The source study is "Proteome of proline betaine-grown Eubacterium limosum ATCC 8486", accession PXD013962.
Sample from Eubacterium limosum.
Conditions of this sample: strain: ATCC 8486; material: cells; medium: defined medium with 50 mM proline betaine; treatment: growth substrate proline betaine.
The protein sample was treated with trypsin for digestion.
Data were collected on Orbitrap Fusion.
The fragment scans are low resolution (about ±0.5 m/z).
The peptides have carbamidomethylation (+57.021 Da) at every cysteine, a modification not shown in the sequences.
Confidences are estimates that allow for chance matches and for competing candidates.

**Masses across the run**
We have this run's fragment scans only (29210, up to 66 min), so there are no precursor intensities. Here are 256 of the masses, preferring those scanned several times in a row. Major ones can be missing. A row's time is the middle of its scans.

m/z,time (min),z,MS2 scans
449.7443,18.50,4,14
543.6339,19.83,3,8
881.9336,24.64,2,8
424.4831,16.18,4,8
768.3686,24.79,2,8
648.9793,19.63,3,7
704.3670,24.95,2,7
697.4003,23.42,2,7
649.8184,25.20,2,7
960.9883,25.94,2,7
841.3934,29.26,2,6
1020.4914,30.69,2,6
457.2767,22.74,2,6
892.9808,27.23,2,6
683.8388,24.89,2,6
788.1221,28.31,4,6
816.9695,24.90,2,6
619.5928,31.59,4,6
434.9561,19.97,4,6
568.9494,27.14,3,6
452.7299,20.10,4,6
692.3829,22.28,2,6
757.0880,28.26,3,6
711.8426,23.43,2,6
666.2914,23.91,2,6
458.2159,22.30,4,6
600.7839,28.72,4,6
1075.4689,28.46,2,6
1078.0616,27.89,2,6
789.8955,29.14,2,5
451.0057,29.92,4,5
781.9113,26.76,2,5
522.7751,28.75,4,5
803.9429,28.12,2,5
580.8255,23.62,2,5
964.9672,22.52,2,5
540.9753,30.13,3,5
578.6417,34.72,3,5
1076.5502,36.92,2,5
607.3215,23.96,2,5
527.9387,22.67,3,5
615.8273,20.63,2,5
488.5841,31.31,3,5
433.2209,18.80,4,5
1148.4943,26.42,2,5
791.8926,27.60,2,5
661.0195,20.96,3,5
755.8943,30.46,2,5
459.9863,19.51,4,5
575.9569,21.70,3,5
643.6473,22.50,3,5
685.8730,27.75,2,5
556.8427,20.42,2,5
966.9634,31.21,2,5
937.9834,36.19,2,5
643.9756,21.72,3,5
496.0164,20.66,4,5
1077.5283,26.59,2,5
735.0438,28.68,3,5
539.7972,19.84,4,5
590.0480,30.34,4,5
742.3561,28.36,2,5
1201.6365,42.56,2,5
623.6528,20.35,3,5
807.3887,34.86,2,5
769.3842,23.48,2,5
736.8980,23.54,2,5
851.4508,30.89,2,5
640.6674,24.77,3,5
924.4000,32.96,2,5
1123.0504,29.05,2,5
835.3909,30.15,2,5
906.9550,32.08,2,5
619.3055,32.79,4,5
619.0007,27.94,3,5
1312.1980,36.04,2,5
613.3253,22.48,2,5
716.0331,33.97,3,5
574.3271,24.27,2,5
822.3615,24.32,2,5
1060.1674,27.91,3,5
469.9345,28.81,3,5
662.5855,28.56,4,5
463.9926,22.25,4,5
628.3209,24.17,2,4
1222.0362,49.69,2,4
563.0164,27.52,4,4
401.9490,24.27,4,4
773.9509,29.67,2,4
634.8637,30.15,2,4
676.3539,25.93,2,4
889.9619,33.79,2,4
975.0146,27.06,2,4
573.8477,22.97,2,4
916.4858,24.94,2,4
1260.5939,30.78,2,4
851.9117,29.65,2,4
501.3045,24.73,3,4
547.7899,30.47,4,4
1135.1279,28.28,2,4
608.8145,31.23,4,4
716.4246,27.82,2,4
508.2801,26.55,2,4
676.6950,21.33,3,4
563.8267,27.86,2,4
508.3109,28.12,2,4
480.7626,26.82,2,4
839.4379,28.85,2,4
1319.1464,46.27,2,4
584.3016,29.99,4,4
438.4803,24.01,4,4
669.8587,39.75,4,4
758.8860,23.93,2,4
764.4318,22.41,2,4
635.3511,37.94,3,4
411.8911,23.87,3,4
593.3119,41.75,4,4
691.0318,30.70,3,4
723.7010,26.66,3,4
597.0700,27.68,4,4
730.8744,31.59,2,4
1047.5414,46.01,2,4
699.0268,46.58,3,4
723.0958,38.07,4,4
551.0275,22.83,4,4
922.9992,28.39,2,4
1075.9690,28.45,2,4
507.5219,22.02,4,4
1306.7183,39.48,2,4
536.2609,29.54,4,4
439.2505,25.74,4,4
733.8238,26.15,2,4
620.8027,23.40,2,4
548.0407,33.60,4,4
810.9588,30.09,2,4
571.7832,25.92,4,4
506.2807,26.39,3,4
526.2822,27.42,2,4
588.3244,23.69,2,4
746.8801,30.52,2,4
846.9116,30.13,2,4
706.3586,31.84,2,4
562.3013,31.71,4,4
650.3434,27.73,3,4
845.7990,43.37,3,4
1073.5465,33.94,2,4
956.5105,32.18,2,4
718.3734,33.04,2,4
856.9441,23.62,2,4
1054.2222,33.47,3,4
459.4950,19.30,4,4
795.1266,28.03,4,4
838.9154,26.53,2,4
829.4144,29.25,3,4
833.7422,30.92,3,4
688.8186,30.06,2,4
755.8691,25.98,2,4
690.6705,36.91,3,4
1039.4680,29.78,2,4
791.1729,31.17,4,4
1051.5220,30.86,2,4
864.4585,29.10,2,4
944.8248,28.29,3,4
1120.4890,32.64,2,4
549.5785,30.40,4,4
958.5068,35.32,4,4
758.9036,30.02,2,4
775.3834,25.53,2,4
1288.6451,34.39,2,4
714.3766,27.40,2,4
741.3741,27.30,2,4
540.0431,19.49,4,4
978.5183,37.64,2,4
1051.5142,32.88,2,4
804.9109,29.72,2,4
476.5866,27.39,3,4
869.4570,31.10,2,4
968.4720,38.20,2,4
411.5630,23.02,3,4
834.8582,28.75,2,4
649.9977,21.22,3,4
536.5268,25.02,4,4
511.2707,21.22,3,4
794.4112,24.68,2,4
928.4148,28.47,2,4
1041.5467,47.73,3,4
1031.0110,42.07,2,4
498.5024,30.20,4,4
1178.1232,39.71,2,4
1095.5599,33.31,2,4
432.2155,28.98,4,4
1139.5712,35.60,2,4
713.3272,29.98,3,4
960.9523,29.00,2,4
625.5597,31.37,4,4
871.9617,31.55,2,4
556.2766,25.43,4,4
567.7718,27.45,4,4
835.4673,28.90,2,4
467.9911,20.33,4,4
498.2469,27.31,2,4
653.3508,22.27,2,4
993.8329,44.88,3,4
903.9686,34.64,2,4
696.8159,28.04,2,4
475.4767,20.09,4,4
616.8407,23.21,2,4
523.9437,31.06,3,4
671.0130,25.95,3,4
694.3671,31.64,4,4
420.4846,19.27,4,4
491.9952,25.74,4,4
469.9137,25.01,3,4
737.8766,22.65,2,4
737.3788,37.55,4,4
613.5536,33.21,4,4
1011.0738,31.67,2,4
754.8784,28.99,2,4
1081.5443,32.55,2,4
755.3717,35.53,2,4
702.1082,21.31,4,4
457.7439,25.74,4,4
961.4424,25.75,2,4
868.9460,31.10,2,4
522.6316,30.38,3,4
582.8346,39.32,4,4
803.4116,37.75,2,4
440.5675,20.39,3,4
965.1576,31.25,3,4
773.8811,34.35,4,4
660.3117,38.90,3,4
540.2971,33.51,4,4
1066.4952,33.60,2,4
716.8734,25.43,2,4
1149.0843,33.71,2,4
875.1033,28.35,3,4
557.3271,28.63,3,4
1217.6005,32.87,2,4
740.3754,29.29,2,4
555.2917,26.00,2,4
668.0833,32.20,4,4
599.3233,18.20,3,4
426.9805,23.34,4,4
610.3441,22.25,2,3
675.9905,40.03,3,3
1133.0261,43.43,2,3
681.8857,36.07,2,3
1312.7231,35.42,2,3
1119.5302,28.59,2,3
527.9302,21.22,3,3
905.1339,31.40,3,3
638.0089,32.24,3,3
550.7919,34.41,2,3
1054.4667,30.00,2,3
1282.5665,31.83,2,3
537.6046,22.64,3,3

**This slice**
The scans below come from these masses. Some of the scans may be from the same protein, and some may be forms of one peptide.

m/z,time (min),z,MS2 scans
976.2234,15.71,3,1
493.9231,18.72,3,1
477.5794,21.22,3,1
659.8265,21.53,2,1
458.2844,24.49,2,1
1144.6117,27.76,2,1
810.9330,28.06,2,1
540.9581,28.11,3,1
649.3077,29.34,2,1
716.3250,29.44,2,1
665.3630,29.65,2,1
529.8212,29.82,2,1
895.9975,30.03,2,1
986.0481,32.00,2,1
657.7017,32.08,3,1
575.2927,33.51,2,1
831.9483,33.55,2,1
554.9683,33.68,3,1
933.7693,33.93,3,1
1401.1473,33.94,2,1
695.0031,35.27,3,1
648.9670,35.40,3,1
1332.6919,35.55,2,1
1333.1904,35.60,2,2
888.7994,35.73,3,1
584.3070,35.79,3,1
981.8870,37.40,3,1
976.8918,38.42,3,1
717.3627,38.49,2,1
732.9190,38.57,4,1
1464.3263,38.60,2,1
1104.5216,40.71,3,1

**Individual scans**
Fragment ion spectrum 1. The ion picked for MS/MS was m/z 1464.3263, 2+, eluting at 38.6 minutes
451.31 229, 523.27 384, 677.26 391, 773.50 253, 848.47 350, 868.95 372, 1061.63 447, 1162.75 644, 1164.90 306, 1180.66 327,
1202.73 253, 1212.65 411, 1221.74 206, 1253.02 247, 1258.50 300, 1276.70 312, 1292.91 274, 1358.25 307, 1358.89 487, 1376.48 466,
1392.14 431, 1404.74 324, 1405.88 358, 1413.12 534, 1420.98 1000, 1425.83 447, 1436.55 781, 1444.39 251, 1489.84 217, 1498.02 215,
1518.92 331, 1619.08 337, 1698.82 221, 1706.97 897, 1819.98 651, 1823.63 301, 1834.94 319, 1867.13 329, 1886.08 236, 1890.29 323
Ions assigned: 677.26: y6, 1061.63: y10, 1162.75: y11, 1405.88: y14, 1518.92: y15, 1706.97: y17, 1819.98: y18, 1180.66: y23++, 1358.25: y26++, 1221.74: b11, 1867.13: b18, 773.50: y7-NH3, 1292.91: y25-H2O++
Best candidate: VILLEKPDSILSTLGGQ[+0.9840]TGLTLSMQLAK
Assignment confidence: strong, 85%

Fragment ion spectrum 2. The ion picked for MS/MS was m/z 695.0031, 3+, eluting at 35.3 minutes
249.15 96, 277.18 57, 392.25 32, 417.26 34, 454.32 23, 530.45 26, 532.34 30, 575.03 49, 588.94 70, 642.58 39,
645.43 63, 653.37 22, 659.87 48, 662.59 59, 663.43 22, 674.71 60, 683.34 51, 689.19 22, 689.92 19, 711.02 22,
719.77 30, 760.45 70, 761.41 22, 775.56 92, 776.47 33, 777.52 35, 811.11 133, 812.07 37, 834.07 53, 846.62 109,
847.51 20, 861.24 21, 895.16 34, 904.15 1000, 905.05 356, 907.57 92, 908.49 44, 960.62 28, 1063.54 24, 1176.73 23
Ions assigned: 417.26: y3, 530.45: y4, 645.43: y5, 760.45: y6, 907.57: y7, 454.32: y7++, 775.56: y12++, 811.11: y13++, 846.62: y14++, 904.15: y15++, 960.62: y16++, 277.18: b2, 392.25: b3, 1063.54: b9, 532.34: b9++, 1176.73: b10, 588.94: b10++, 662.59: b11++, 777.52: b13++, 834.07: b14++, 249.15: a2, 761.41: y6 isotope, 908.49: y7 isotope
Best candidate: YIDAAEDRELFDDLLER
Assignment confidence: very strong, 99%

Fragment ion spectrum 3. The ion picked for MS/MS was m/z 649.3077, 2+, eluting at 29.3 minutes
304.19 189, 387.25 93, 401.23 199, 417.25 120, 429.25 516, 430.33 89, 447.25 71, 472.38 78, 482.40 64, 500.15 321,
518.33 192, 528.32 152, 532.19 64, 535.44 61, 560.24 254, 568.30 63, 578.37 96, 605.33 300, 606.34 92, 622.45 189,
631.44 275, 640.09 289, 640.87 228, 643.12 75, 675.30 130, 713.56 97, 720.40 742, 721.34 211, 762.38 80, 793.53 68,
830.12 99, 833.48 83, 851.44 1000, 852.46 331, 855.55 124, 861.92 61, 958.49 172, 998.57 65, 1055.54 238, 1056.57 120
Ions assigned: 304.19: y2, 417.25: y3, 518.33: y4, 605.33: y5, 720.40: y6, 851.44: y7, 998.57: y8, 500.15: y8++, 1055.54: y9, 528.32: y9++, 447.25: b4, 578.37: b5, 833.48: y7-H2O, 429.25: b4-H2O, 560.24: b5-H2O, 675.30: b6-H2O, 762.38: b7-H2O, 430.33: b4-H2O isotope, 606.34: y5 isotope, 721.34: y6 isotope, 852.46: y7 isotope, 1056.57: y9 isotope
Best candidate: ELGFMDSTIER
Assignment confidence: very strong, 99%

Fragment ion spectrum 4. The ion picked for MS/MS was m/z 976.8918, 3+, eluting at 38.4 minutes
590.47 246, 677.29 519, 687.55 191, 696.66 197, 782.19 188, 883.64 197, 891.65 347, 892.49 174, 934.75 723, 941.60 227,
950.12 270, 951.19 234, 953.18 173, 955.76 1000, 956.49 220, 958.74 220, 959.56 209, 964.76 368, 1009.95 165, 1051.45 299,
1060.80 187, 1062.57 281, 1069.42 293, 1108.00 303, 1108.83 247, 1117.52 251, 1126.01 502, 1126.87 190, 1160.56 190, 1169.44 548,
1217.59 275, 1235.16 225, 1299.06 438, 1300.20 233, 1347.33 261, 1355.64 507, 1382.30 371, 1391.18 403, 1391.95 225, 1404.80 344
Ions assigned: 590.47: y5, 677.29: y6, 891.65: y8, 1404.80: y14, 696.66: b6, 1069.42: b21++, 1126.01: b22++, 1169.44: b23++, 1235.16: b24++, 1299.06: b25++, 1355.64: b26++, 1391.18: b27++, 953.18: b19-H2O++, 1009.95: b20-H2O++ or y20++, 892.49: y8 isotope
Best candidate: VILLEKPDSILSTLGGQTGLTLSMQLAK at M+2
Assignment confidence: strong, 90%

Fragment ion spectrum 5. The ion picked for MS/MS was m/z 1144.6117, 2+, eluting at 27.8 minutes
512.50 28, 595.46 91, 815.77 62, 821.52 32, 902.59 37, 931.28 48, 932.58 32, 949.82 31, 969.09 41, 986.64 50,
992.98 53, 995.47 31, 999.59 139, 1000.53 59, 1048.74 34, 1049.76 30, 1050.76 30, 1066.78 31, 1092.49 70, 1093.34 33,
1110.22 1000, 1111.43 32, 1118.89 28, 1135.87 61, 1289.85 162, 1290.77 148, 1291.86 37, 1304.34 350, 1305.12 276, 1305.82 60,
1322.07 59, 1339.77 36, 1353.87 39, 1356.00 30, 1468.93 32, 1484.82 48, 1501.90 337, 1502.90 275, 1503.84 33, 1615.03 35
Ions assigned: 821.52: y8, 1048.74: y10, 1289.85: y13, 1501.90: y15, 815.77: y16++, 999.59: b9, 1339.77: b13, 1615.03: b15, 932.58: y9-NH3, 1484.82: y15-NH3, 512.50: b5-H2O, 1135.87: precursor-H2O++, 1000.53: b9 isotope, 1290.77: y13 isotope, 1502.90: y15 isotope
Best candidate: SIVETEKPDGAIVQFGGQTAIK
Assignment confidence: strong, 90%

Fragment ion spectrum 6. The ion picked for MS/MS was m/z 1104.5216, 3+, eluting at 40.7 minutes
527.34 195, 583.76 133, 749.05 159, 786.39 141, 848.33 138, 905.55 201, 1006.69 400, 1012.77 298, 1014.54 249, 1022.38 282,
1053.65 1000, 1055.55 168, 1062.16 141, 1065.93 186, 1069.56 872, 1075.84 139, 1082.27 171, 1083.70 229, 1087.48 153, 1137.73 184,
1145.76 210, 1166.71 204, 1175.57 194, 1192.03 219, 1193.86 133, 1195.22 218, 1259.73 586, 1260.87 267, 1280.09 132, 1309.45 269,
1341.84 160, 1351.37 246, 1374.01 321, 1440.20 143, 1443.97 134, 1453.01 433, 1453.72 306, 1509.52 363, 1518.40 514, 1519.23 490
Ions assigned: 786.39: y6, 1053.65: y9, 527.34: y9++, 1166.71: y10, 1145.76: y20++, 1195.22: y21++, 1259.73: y22++, 1309.45: y23++, 1374.01: y24++, 1453.01: y26++, 1518.40: y27++, 1012.77: y27+++, 1022.38: b9, 1137.73: b10, 1443.97: y26-H2O++, 905.55: b8-H2O
Best candidate: YLMGTEVEVDAICDGTDYLIPGIMEHIEK
Assignment confidence: strong, 90%

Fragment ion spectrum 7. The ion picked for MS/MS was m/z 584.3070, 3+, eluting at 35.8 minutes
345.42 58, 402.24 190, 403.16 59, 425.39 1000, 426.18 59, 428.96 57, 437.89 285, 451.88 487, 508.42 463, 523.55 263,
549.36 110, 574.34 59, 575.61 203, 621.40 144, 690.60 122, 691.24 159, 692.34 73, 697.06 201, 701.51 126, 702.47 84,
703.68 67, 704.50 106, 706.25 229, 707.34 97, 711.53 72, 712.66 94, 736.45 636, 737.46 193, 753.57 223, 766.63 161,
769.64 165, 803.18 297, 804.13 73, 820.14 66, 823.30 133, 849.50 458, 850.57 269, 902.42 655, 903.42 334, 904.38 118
Ions assigned: 345.42: y3, 621.40: y5, 736.45: y6, 849.50: y7, 425.39: y7++, 523.55: y9++, 706.25: b6, 402.24: b7++, 902.42: b8, 451.88: b8++, 508.42: b9++, 753.57: b13++, 803.18: b14++, 707.34: b6 isotope, 737.46: y6 isotope, 850.57: y7 isotope, 903.42: b8 isotope
Best candidate: TPACFEPVIDYIVVK
Assignment confidence: strong, 90%

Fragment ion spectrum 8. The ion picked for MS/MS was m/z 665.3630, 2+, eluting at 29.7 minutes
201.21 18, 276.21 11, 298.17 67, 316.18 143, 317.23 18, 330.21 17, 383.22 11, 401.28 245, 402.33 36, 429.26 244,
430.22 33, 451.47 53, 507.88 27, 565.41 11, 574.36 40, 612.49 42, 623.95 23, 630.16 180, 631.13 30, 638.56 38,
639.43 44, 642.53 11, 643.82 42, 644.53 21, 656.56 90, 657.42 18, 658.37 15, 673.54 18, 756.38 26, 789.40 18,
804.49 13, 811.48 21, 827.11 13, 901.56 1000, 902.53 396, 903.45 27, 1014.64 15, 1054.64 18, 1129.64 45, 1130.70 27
Ions assigned: 276.21: y2, 574.36: y5, 901.56: y8, 451.47: y8++, 507.88: y9++, 1129.64: y10, 316.18: b3, 429.26: b4, 756.38: b7, 1054.64: b10, 298.17: b3-H2O, 639.43: b6-H2O, 401.28: a4, 656.56: precursor-H2O++, 430.22: b4 isotope, 902.53: y8 isotope, 1130.70: y10 isotope
Best candidate: VTDIPMVNLATR
Assignment confidence: very strong, 99%

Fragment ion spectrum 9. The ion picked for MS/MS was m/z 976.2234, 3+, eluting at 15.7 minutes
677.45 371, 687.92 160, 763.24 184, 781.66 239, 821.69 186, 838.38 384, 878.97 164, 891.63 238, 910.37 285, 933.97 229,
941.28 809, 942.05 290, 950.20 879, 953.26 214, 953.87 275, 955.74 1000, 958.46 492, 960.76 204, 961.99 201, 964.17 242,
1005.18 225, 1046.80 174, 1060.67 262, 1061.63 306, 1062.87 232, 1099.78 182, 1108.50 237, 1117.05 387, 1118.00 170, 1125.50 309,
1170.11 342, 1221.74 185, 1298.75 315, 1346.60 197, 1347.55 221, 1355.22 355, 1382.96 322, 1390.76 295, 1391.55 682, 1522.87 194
Relative to scan 1, this peptide measures about 0.99 Da lighter. The peaks in common include scan 1's b11, y6 and y10.
Ions assigned: 677.45: y6, 891.63: y8, 1061.63: y10, 1347.55: y13, 910.37: y18++, 1221.74: b11, 1522.87: b14, 933.97: b18++, 1125.50: b22++, 1298.75: b25++, 1355.22: b26++, 1390.76: b27++, 953.26: b19-H2O++
Best candidate: VILLEKPDSILSTLGGQTGLTLSMQLAK
Assignment confidence: strong, 90%

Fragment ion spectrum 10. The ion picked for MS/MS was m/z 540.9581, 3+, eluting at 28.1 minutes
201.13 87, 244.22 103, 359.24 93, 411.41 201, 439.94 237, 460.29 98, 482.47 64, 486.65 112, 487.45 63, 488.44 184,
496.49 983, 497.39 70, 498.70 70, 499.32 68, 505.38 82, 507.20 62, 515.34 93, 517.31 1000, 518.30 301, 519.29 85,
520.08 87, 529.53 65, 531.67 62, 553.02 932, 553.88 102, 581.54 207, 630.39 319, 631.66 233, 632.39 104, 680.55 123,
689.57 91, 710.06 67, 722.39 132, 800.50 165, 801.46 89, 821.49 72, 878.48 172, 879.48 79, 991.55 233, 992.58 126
Ions assigned: 244.22: y2, 359.24: y3, 460.29: y4, 517.31: y5, 630.39: y6, 800.50: y8, 507.20: y10++, 722.39: b6, 821.49: b7, 411.41: b7++, 878.48: b8, 439.94: b8++, 991.55: b9, 496.49: b9++, 553.02: b10++, 581.54: b11++, 689.57: b13++, 499.32: y5-H2O, 680.55: b13-H2O++, 518.30: y5 isotope, 801.46: y8 isotope, 879.48: b8 isotope, 992.58: b9 isotope
Best candidate: HLDEINVGILGTDPK
Assignment confidence: very strong, 99%

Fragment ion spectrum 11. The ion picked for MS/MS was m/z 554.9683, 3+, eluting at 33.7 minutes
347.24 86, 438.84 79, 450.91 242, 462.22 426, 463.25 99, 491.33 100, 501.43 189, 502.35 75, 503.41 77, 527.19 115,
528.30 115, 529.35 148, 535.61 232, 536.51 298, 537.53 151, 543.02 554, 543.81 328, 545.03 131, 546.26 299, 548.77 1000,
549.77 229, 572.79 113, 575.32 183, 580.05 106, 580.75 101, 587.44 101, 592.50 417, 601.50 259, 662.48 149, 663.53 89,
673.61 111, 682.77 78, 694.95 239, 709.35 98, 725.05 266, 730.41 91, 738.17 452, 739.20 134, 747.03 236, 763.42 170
Ions assigned: 347.24: y3, 462.22: y4, 575.32: y5, 662.48: y6, 763.42: y7, 438.84: y8++, 682.77: y13++, 747.03: y14++, 587.44: b6, 450.91: b9++, 501.43: b10++, 601.50: b12++, 709.35: b14++, 592.50: b12-H2O++, 463.25: y4 isotope
Best candidate: AVESSISLLTSLDTAR
Assignment confidence: very strong, 99%

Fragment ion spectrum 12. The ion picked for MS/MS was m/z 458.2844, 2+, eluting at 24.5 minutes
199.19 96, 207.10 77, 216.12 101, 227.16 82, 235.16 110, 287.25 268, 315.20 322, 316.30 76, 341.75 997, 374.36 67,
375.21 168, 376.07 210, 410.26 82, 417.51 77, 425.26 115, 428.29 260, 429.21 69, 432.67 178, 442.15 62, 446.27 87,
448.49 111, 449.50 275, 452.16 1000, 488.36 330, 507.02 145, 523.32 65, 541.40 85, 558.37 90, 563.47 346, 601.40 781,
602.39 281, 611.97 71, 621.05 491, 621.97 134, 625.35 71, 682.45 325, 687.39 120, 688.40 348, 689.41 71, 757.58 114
Ions assigned: 375.21: y3, 488.36: y4, 601.40: y5, 757.58: y7, 216.12: b3, 315.20: b4, 428.29: b5, 541.40: b6, 410.26: b5-H2O, 523.32: b6-H2O, 625.35: b7-NH3, 449.50: precursor-H2O++, 429.21: b5 isotope, 602.39: y5 isotope
Best candidate: TGGVLLTVR
Assignment confidence: very strong, 99%

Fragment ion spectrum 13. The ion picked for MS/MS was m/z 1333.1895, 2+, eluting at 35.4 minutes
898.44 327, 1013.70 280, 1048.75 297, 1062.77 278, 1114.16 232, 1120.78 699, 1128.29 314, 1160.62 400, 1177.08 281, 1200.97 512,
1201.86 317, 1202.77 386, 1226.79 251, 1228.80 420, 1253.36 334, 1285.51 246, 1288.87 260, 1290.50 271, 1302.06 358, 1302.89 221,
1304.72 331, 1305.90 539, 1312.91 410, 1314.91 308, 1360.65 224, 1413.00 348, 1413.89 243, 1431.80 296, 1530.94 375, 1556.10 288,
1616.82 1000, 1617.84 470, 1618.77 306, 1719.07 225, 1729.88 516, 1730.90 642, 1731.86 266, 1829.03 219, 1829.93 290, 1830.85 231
Ions assigned: 898.44: y8, 1013.70: y9, 1160.62: y10, 1360.65: y12, 1431.80: y13, 1616.82: y15, 1729.88: y16, 1829.03: y17, 1120.78: y22++, 1177.08: y23++, 1226.79: y24++, 1048.75: b11, 1617.84: y15 isotope, 1730.90: y16 isotope, 1829.93: y17 isotope
Best candidate: VLVIGSGPIVIGQAAEFDYAGTQACK at M+1
Assignment confidence: strong, 90%

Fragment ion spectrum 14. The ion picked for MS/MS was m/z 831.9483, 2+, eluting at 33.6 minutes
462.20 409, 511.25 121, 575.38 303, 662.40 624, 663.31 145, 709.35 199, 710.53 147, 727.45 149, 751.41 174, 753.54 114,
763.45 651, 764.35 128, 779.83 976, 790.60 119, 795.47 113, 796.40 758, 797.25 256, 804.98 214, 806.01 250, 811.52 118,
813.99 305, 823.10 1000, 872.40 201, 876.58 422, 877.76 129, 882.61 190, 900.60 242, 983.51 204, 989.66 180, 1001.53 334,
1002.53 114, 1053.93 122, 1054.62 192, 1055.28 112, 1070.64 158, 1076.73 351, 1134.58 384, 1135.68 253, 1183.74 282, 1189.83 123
The same neutral mass as scan 11, in a different charge state and at about the same time. Recurring here: scan 11's y4, y5, y6 and y7.
Ions assigned: 462.20: y4, 575.38: y5, 662.40: y6, 763.45: y7, 876.58: y8, 989.66: y9, 1076.73: y10, 1189.83: y11, 796.40: y15++, 900.60: b9, 1001.53: b10, 882.61: b9-H2O, 983.51: b10-H2O, 1070.64: b11-H2O, 1183.74: b12-H2O, 823.10: precursor-H2O++, 663.31: y6 isotope, 764.35: y7 isotope, 877.76: y8 isotope, 1002.53: b10 isotope
Best candidate: AVESSISLLTSLDTAR
Assignment confidence: very strong, 99%

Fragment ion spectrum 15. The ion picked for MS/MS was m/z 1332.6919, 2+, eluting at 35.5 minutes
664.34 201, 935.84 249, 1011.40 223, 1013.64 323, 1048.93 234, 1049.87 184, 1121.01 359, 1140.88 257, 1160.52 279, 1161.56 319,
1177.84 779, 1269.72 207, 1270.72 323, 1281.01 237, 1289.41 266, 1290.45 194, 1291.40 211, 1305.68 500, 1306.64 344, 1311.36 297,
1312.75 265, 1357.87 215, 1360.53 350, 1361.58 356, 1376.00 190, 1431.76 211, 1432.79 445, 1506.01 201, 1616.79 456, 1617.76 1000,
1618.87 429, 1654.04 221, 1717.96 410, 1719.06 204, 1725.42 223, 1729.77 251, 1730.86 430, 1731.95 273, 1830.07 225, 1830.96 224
Ions assigned: 664.34: y6, 1013.64: y9, 1160.52: y10, 1289.41: y11, 1360.53: y12, 1431.76: y13, 1616.79: y15, 1729.77: y16, 1121.01: y22++, 935.84: b10, 1376.00: b15, 1357.87: b15-H2O, 1048.93: b11 or y20++, 1290.45: y11 isotope, 1361.58: y12 isotope
Best candidate: VLVIGSGPIVIGQAAEFDYAGTQACK
Assignment confidence: strong, 90%

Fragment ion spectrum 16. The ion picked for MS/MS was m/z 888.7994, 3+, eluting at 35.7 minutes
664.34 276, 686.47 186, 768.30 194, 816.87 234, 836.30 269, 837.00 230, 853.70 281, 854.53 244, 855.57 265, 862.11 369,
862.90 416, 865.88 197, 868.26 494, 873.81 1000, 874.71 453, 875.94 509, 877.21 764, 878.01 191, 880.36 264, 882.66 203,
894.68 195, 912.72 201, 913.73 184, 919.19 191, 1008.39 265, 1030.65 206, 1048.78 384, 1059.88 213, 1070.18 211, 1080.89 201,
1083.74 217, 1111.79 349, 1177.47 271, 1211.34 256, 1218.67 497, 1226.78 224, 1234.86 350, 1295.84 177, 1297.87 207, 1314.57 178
Ions assigned: 664.34: y6, 865.88: y16++, 1177.47: y23++, 1226.78: y24++, 880.36: y8-H2O, 1030.65: b11-H2O, 1048.78: b11 or y20++
Best candidate: VLVIGSGPIVIGQAAEFDYAGTQACK
Assignment confidence: weak, 60%

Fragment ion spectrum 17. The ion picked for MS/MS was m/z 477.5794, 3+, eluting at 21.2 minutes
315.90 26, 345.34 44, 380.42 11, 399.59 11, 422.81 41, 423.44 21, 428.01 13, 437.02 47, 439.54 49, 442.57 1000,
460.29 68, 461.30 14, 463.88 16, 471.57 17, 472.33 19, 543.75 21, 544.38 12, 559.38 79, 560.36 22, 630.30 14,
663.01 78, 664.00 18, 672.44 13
Ions assigned: 345.34: y3, 460.29: y4, 559.38: y5, 672.44: y6, 315.90: b5++, 437.02: b7++, 543.75: b9++, 461.30: y4 isotope, 560.36: y5 isotope
Best candidate: DRDKDEIVDIGR
Assignment confidence: strong, 90%

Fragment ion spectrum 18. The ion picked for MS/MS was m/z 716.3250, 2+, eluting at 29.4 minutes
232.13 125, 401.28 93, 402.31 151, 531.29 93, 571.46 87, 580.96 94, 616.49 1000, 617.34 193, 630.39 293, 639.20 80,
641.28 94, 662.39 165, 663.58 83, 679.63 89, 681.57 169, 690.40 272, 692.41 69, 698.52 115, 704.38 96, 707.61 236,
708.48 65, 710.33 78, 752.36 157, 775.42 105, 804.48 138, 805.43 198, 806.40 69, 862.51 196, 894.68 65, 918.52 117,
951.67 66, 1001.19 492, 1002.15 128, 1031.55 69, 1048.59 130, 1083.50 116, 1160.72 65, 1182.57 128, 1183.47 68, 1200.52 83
Ions assigned: 232.13: y2, 402.31: y4, 531.29: y5, 662.39: y6, 775.42: y7, 616.49: y11++, 1200.52: b11, 639.20: b6-H2O, 752.36: b7-H2O, 1083.50: b10-H2O, 1182.57: b11-H2O, 707.61: precursor-H2O++, 663.58: y6 isotope, 1183.47: b11-H2O isotope
Best candidate: EAPDDEIMEAVGR
Assignment confidence: very strong, 99%

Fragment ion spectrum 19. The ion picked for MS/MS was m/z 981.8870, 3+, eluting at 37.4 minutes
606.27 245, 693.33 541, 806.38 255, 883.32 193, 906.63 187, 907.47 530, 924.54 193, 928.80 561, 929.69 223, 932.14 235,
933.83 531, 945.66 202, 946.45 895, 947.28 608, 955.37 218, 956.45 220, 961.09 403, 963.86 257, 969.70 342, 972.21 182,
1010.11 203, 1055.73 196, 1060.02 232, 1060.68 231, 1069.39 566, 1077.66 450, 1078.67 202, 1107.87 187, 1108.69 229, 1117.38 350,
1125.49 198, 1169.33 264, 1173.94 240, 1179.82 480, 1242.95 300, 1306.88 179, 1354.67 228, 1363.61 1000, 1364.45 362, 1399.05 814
Ions assigned: 606.27: y5, 693.33: y6, 806.38: y7, 907.47: y8, 1077.66: y10, 1363.61: y13, 1108.69: b10, 883.32: b17++, 933.83: b18++, 1069.39: b21++, 1125.49: b22++, 1169.33: b23++, 1242.95: b24++, 1306.88: b25++, 1399.05: b27++, 924.54: b18-H2O++, 1060.02: b21-H2O++, 1078.67: y10 isotope, 1364.45: y13 isotope
Best candidate: VILLEKPDSILSTLGGQTGLTLSM[+15.9949]QLAK at M+1
Assignment confidence: strong, 90%

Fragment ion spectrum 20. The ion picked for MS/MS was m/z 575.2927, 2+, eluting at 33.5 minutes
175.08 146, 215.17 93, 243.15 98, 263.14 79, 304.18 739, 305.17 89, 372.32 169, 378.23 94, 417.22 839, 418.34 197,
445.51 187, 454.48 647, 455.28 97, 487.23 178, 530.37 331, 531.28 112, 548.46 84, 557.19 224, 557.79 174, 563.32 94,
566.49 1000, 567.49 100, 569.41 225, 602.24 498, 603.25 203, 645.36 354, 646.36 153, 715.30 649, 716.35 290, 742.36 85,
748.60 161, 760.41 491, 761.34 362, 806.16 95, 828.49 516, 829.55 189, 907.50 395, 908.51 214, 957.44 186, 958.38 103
Compared with scan 2, this peptide measures about 933.42 Da lighter. Recurring here: scan 2's y3, y4, y5, y6, y7 and y7++. Moved by the same mass: that scan's b10 to 243.15 (b2 here).
Ions assigned: 175.08: y1, 304.18: y2, 417.22: y3, 530.37: y4, 645.36: y5, 760.41: y6, 907.50: y7, 454.48: y7++, 243.15: b2, 742.36: y6-H2O, 487.23: b4-H2O, 602.24: b5-H2O, 715.30: b6-H2O, 828.49: b7-H2O, 957.44: b8-H2O, 215.17: a2, 566.49: precursor-H2O++, 418.34: y3 isotope, 531.28: y4 isotope, 603.25: b5-H2O isotope, 646.36: y5 isotope, 716.35: b6-H2O isotope, 829.55: b7-H2O isotope, 908.51: y7 isotope, 958.38: b8-H2O isotope
Best candidate: ELFDDLLER
Assignment confidence: very strong, 99%

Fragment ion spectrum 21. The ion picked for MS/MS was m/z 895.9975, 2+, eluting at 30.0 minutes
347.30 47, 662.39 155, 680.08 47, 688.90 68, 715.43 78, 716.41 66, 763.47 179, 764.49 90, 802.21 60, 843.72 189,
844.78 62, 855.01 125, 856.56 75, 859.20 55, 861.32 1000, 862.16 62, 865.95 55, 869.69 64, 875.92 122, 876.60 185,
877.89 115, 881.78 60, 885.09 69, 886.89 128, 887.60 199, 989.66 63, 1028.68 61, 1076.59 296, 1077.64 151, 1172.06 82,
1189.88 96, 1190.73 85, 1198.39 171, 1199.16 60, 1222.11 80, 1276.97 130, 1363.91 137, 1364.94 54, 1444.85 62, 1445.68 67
Relative to scan 11, the neutral mass is about 128.10 Da heavier. The peaks in common include scan 11's y3, y6 and y7. Shifted by that mass: scan 11's b6 to 715.43 (b7 here).
Ions assigned: 347.30: y3, 662.39: y6, 763.47: y7, 876.60: y8, 989.66: y9, 1076.59: y10, 1189.88: y11, 1276.97: y12, 1363.91: y13, 715.43: b7, 1028.68: b10, 1444.85: b14, 886.89: precursor-H2O++, 764.49: y7 isotope, 1077.64: y10 isotope, 1190.73: y11 isotope, 1364.94: y13 isotope, 1445.68: b14 isotope
Best candidate: KAVESSISLLTSLDTAR
Assignment confidence: very strong, 99%

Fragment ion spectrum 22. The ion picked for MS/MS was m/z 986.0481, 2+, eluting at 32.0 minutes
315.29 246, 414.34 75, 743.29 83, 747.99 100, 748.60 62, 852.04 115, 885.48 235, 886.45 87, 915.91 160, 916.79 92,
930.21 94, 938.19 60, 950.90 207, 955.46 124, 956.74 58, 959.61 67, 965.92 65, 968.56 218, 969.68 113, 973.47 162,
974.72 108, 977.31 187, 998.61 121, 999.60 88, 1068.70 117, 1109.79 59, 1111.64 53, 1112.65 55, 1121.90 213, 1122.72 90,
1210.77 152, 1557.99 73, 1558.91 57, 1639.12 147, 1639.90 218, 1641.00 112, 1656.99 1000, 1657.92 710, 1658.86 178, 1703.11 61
Ions assigned: 315.29: y3, 414.34: y4, 885.48: y8, 998.61: y9, 1210.77: y11, 1557.99: b15, 1656.99: b16, 1068.70: b11-H2O, 1639.90: y16 or b16-NH3, 977.31: precursor-H2O++, 886.45: y8 isotope, 999.60: y9 isotope, 1558.91: b15 isotope, 1657.92: b16 isotope
Best candidate: IFATVGTALVLNENNVPAK
Assignment confidence: strong, 90%

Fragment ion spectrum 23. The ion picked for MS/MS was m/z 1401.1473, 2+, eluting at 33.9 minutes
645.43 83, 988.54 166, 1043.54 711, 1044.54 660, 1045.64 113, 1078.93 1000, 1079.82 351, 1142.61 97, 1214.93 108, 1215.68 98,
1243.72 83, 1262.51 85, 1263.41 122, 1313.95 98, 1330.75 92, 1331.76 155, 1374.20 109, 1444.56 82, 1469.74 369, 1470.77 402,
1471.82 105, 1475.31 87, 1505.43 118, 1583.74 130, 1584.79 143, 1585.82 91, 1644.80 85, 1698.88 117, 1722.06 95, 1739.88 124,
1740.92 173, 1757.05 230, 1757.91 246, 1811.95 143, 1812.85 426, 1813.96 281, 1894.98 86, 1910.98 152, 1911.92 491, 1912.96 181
Ions assigned: 1043.54: y9, 1142.61: y10, 1243.72: y11, 1469.74: y13, 1583.74: y14, 1698.88: y15, 1812.85: y16, 1911.92: y17, 988.54: b9, 1331.76: b12, 1894.98: y17-NH3, 645.43: b6-H2O, 1739.88: b16-H2O, 1740.92: b16-NH3, 1470.77: y13 isotope, 1584.79: y14 isotope, 1813.96: y16 isotope, 1912.96: y17 isotope
Best candidate: ELGYEAIIVNN[+0.9840]NPETVSTDFDTSDR at M+1
Assignment confidence: weak, 40%
Lower-ranked matches: ELGYEAIIVNNN[+0.9840]PETVSTDFDTSDR at M+1 (very weak, 35%); ELGYEAIIVN[+0.9840]NNPETVSTDFDTSDR at M+1 (very weak, 10%)

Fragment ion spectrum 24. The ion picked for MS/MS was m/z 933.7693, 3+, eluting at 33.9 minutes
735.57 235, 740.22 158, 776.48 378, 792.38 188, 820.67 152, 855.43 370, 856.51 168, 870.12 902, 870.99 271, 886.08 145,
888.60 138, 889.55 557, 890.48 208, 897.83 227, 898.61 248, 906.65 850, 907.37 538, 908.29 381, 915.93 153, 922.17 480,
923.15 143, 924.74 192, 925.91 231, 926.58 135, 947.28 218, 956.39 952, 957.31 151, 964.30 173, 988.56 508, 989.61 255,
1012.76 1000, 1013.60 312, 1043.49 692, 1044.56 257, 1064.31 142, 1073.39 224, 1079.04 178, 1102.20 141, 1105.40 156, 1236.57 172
Ions assigned: 855.43: y7, 956.39: y8, 1043.49: y9, 735.57: y13++, 792.38: y14++, 906.65: y16++, 1012.76: y18++, 776.48: b7, 889.55: b8, 988.56: b9, 820.67: b15-H2O++, 870.12: b16-H2O++, 856.51: y7 isotope, 890.48: b8 isotope, 957.31: y8 isotope, 989.61: b9 isotope, 1044.56: y9 isotope
Best candidate: ELGYEAIIVNNNPETVSTDFDTSDR
Assignment confidence: strong, 90%

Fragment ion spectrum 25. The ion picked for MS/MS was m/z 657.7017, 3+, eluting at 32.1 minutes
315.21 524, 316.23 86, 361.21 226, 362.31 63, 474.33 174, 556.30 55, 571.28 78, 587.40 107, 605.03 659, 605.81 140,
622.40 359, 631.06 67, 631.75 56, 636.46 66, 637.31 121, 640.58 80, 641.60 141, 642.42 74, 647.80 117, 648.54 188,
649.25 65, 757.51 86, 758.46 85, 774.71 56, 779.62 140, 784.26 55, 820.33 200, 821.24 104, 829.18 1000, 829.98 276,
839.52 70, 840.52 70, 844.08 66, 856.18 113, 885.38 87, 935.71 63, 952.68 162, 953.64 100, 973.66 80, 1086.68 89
Ions assigned: 315.21: y3, 885.38: y8, 641.60: y12++, 856.18: y17++, 973.66: b10, 1086.68: b11, 779.62: b15++, 829.18: b16++, 571.28: b6-H2O, 820.33: y16++ or b16-H2O++
Best candidate: IFATVGTALVLNENNVPAK
Assignment confidence: strong, 90%

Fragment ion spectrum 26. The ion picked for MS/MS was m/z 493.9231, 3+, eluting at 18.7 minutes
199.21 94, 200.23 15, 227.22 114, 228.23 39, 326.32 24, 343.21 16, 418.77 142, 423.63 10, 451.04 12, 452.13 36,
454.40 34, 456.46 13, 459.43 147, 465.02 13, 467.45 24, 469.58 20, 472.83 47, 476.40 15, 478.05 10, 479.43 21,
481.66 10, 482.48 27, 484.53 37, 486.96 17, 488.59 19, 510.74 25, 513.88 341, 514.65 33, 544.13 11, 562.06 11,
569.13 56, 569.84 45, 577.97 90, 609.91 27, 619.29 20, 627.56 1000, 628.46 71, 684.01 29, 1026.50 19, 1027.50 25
Ions assigned: 1026.50: y9, 513.88: y9++, 577.97: y10++, 627.56: y11++, 418.77: y11+++, 684.01: y12++, 227.22: b2, 326.32: b3, 454.40: b4, 609.91: b11++, 199.21: a2
Best candidate: IIVQPETDNHASR
Assignment confidence: very strong, 99%

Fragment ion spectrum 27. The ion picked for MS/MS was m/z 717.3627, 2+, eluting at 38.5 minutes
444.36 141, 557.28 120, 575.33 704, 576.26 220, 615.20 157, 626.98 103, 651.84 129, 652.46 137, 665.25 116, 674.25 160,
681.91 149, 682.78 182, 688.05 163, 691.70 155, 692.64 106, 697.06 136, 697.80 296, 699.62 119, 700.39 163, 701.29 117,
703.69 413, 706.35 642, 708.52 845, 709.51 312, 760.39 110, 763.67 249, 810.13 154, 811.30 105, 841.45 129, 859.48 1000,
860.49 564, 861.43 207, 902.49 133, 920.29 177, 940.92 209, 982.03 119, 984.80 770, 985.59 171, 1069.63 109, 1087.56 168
Ions assigned: 575.33: y5, 674.25: y6, 902.49: y8, 760.39: b7, 859.48: b8, 1087.56: b10, 557.28: y5-H2O, 841.45: b8-H2O, 1069.63: b10-H2O, 708.52: precursor-H2O++, 576.26: y5 isotope, 860.49: b8 isotope
Best candidate: TMADIDLVDINTI
Assignment confidence: strong, 90%

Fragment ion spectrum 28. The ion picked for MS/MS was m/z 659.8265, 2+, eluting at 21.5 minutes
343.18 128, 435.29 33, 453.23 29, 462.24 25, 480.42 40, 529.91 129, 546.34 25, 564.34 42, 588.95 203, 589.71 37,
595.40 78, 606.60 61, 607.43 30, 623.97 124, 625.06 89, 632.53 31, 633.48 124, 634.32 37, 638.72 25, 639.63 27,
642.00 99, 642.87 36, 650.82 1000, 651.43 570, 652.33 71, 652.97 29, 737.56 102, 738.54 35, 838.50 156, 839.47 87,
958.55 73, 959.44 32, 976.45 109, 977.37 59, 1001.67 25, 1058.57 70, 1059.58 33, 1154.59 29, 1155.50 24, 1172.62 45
Ions assigned: 343.18: y3, 480.42: y4, 737.56: y7, 838.50: y8, 1001.67: y9, 1058.57: y10, 529.91: y10++, 595.40: y11++, 976.45: b9, 632.53: y6-H2O, 633.48: y6-NH3, 564.34: b5-H2O, 958.55: b9-H2O, 1154.59: b11-H2O, 453.23: a4, 650.82: precursor-H2O++, 634.32: y6-NH3 isotope, 738.54: y7 isotope, 959.44: b9-H2O isotope, 977.37: b9 isotope, 1059.58: y10 isotope, 1155.50: b11-H2O isotope
Best candidate: EMGYTSGLHPVK
Assignment confidence: very strong, 99%

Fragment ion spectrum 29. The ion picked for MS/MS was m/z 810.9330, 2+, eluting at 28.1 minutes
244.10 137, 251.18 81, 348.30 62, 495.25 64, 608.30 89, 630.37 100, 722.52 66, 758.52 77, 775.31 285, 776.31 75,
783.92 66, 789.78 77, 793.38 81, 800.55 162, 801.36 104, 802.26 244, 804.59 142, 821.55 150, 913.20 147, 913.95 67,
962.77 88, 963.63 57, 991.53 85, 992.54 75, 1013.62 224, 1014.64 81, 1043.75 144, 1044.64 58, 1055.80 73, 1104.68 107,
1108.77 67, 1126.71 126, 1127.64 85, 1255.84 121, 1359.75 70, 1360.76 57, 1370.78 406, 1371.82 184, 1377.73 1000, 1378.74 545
The same neutral mass as scan 10, at another charge and at about the same time. Shared peaks include that scan's b6, b7, b9, y2, y6 and y8.
Ions assigned: 244.10: y2, 630.37: y6, 800.55: y8, 1013.62: y10, 1126.71: y11, 1255.84: y12, 1370.78: y13, 251.18: b2, 495.25: b4, 608.30: b5, 722.52: b6, 821.55: b7, 991.53: b9, 1104.68: b10, 1377.73: b13, 1108.77: y11-H2O, 348.30: b3-H2O, 1359.75: b13-H2O, 802.26: precursor-H2O++, 801.36: y8 isotope, 1014.64: y10 isotope, 1127.64: y11 isotope, 1371.82: y13 isotope, 1378.74: b13 isotope
Best candidate: HLDEINVGILGTDPK
Assignment confidence: very strong, 99%

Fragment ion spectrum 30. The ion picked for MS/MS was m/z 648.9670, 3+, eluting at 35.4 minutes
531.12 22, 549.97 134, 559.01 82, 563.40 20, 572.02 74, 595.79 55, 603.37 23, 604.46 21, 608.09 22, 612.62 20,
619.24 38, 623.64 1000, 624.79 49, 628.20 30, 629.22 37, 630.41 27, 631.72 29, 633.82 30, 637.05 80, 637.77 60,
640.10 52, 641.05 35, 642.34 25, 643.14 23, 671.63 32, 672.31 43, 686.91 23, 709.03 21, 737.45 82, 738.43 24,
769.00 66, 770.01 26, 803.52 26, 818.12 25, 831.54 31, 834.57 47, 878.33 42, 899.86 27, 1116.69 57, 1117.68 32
Ions assigned: 603.37: b6, 803.52: b8, 737.45: y6 or y13++
Best candidate: ATGEIMSIGNSFEQAMMK
Assignment confidence: strong, 90%

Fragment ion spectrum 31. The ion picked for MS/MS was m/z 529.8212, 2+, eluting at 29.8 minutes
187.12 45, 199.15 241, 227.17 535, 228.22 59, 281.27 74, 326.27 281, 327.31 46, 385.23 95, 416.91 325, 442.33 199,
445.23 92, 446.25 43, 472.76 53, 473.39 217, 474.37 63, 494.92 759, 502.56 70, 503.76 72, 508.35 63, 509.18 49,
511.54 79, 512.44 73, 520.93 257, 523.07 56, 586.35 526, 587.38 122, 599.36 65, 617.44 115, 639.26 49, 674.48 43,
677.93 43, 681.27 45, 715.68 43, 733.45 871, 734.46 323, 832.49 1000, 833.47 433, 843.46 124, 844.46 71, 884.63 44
Ions assigned: 385.23: y3, 442.33: y4, 586.35: y6, 733.45: y7, 832.49: y8, 416.91: y8++, 227.17: b2, 326.27: b3, 473.39: b4, 617.44: b6, 674.48: b7, 884.63: b9, 599.36: b6-H2O, 199.15: a2, 445.23: a4, 520.93: precursor-H2O++, 474.37: b4 isotope, 587.38: y6 isotope, 734.46: y7 isotope, 833.47: y8 isotope
Best candidate: ILVFGSGPIR
Assignment confidence: very strong, 99%

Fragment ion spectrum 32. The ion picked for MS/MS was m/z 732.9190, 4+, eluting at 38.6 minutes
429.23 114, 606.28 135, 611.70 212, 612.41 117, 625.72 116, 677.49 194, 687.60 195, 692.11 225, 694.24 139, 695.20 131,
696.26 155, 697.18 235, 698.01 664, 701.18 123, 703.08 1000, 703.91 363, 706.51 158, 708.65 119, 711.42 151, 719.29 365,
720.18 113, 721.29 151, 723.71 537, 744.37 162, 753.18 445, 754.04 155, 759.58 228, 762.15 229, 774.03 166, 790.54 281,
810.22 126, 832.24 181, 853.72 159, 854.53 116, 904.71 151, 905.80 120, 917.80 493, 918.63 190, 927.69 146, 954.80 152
Ions assigned: 677.49: y6, 790.54: y7, 703.08: y14++, 759.58: y15++, 853.72: y17++, 611.70: b11++, 762.15: b14++, 753.18: b14-H2O++, 810.22: y16++ or b16-H2O++
Best candidate: VILLEKPDSILSTLGGQTGLTLSMQLAK at M+2
Assignment confidence: strong, 90%

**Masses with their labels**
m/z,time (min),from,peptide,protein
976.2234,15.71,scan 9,VILLEKPDSILSTLGGQTGLTLSMQLAK,carB
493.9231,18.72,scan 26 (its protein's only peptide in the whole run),IIVQPETDNHASR,GNAT family N-acetyltransferase (A0AAC9W5M9) (rests on one peptide)
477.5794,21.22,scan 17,DRDKDEIVDIGR,carB
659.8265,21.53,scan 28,EMGYTSGLHPVK,carB
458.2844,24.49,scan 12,TGGVLLTVR,carB
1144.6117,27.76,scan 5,SIVETEKPDGAIVQFGGQTAIK,carB
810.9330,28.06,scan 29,HLDEINVGILGTDPK,carB
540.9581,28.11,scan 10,HLDEINVGILGTDPK,carB
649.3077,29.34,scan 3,ELGFMDSTIER,carB
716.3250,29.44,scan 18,EAPDDEIMEAVGR,carB
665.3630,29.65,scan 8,VTDIPMVNLATR,carB
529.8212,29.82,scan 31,ILVFGSGPIR,carB
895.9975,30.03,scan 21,KAVESSISLLTSLDTAR,carB
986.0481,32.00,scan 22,IFATVGTALVLNENNVPAK,carB
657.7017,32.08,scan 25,IFATVGTALVLNENNVPAK,carB
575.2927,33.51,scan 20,ELFDDLLER,carB
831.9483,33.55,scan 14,AVESSISLLTSLDTAR,carB
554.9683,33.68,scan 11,AVESSISLLTSLDTAR,carB
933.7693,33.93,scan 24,ELGYEAIIVNNNPETVSTDFDTSDR,carB
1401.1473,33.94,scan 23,ELGYEAIIVNN[+0.9840]NPETVSTDFDTSDR at M+1 (uncertain),carB
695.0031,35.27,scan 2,YIDAAEDRELFDDLLER,carB
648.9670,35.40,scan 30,ATGEIMSIGNSFEQAMMK,carB
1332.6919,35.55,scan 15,VLVIGSGPIVIGQAAEFDYAGTQACK,carB
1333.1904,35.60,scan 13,VLVIGSGPIVIGQAAEFDYAGTQACK at M+1,carB
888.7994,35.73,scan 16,VLVIGSGPIVIGQAAEFDYAGTQACK (uncertain),"carB, if the peptide is right"
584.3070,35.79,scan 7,TPACFEPVIDYIVVK,carB
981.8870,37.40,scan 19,VILLEKPDSILSTLGGQTGLTLSM[+15.9949]QLAK at M+1,carB
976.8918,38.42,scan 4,VILLEKPDSILSTLGGQTGLTLSMQLAK at M+2,carB
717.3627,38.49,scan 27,TMADIDLVDINTI,carB
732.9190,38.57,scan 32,VILLEKPDSILSTLGGQTGLTLSMQLAK at M+2,carB
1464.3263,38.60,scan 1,VILLEKPDSILSTLGGQ[+0.9840]TGLTLSMQLAK,carB
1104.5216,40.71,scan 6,YLMGTEVEVDAICDGTDYLIPGIMEHIEK,carB

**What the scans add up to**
- Scans 1, 2, 3, 4, 5, 6, 7, 8, 9, 10, 11, 12, 13, 14, 15, 17, 18, 19, 20, 21, 22, 23, 24, 25, 27, 28, 29, 30, 31 and 32: 21 peptides of Carbamoyl phosphate synthase large chain (carB, A0AAC9QTF9). These scans cover residues 10-35, 77-104, 342-356, 378-395, 414-426, 491-501, 557-566, 586-610, 623-644, 648-679, 750-778, 850-861, 870-881, 938-958, 967-985, 1029-1045 and 1056-1068 of its 1068 residues. Scan 16 may belong here too.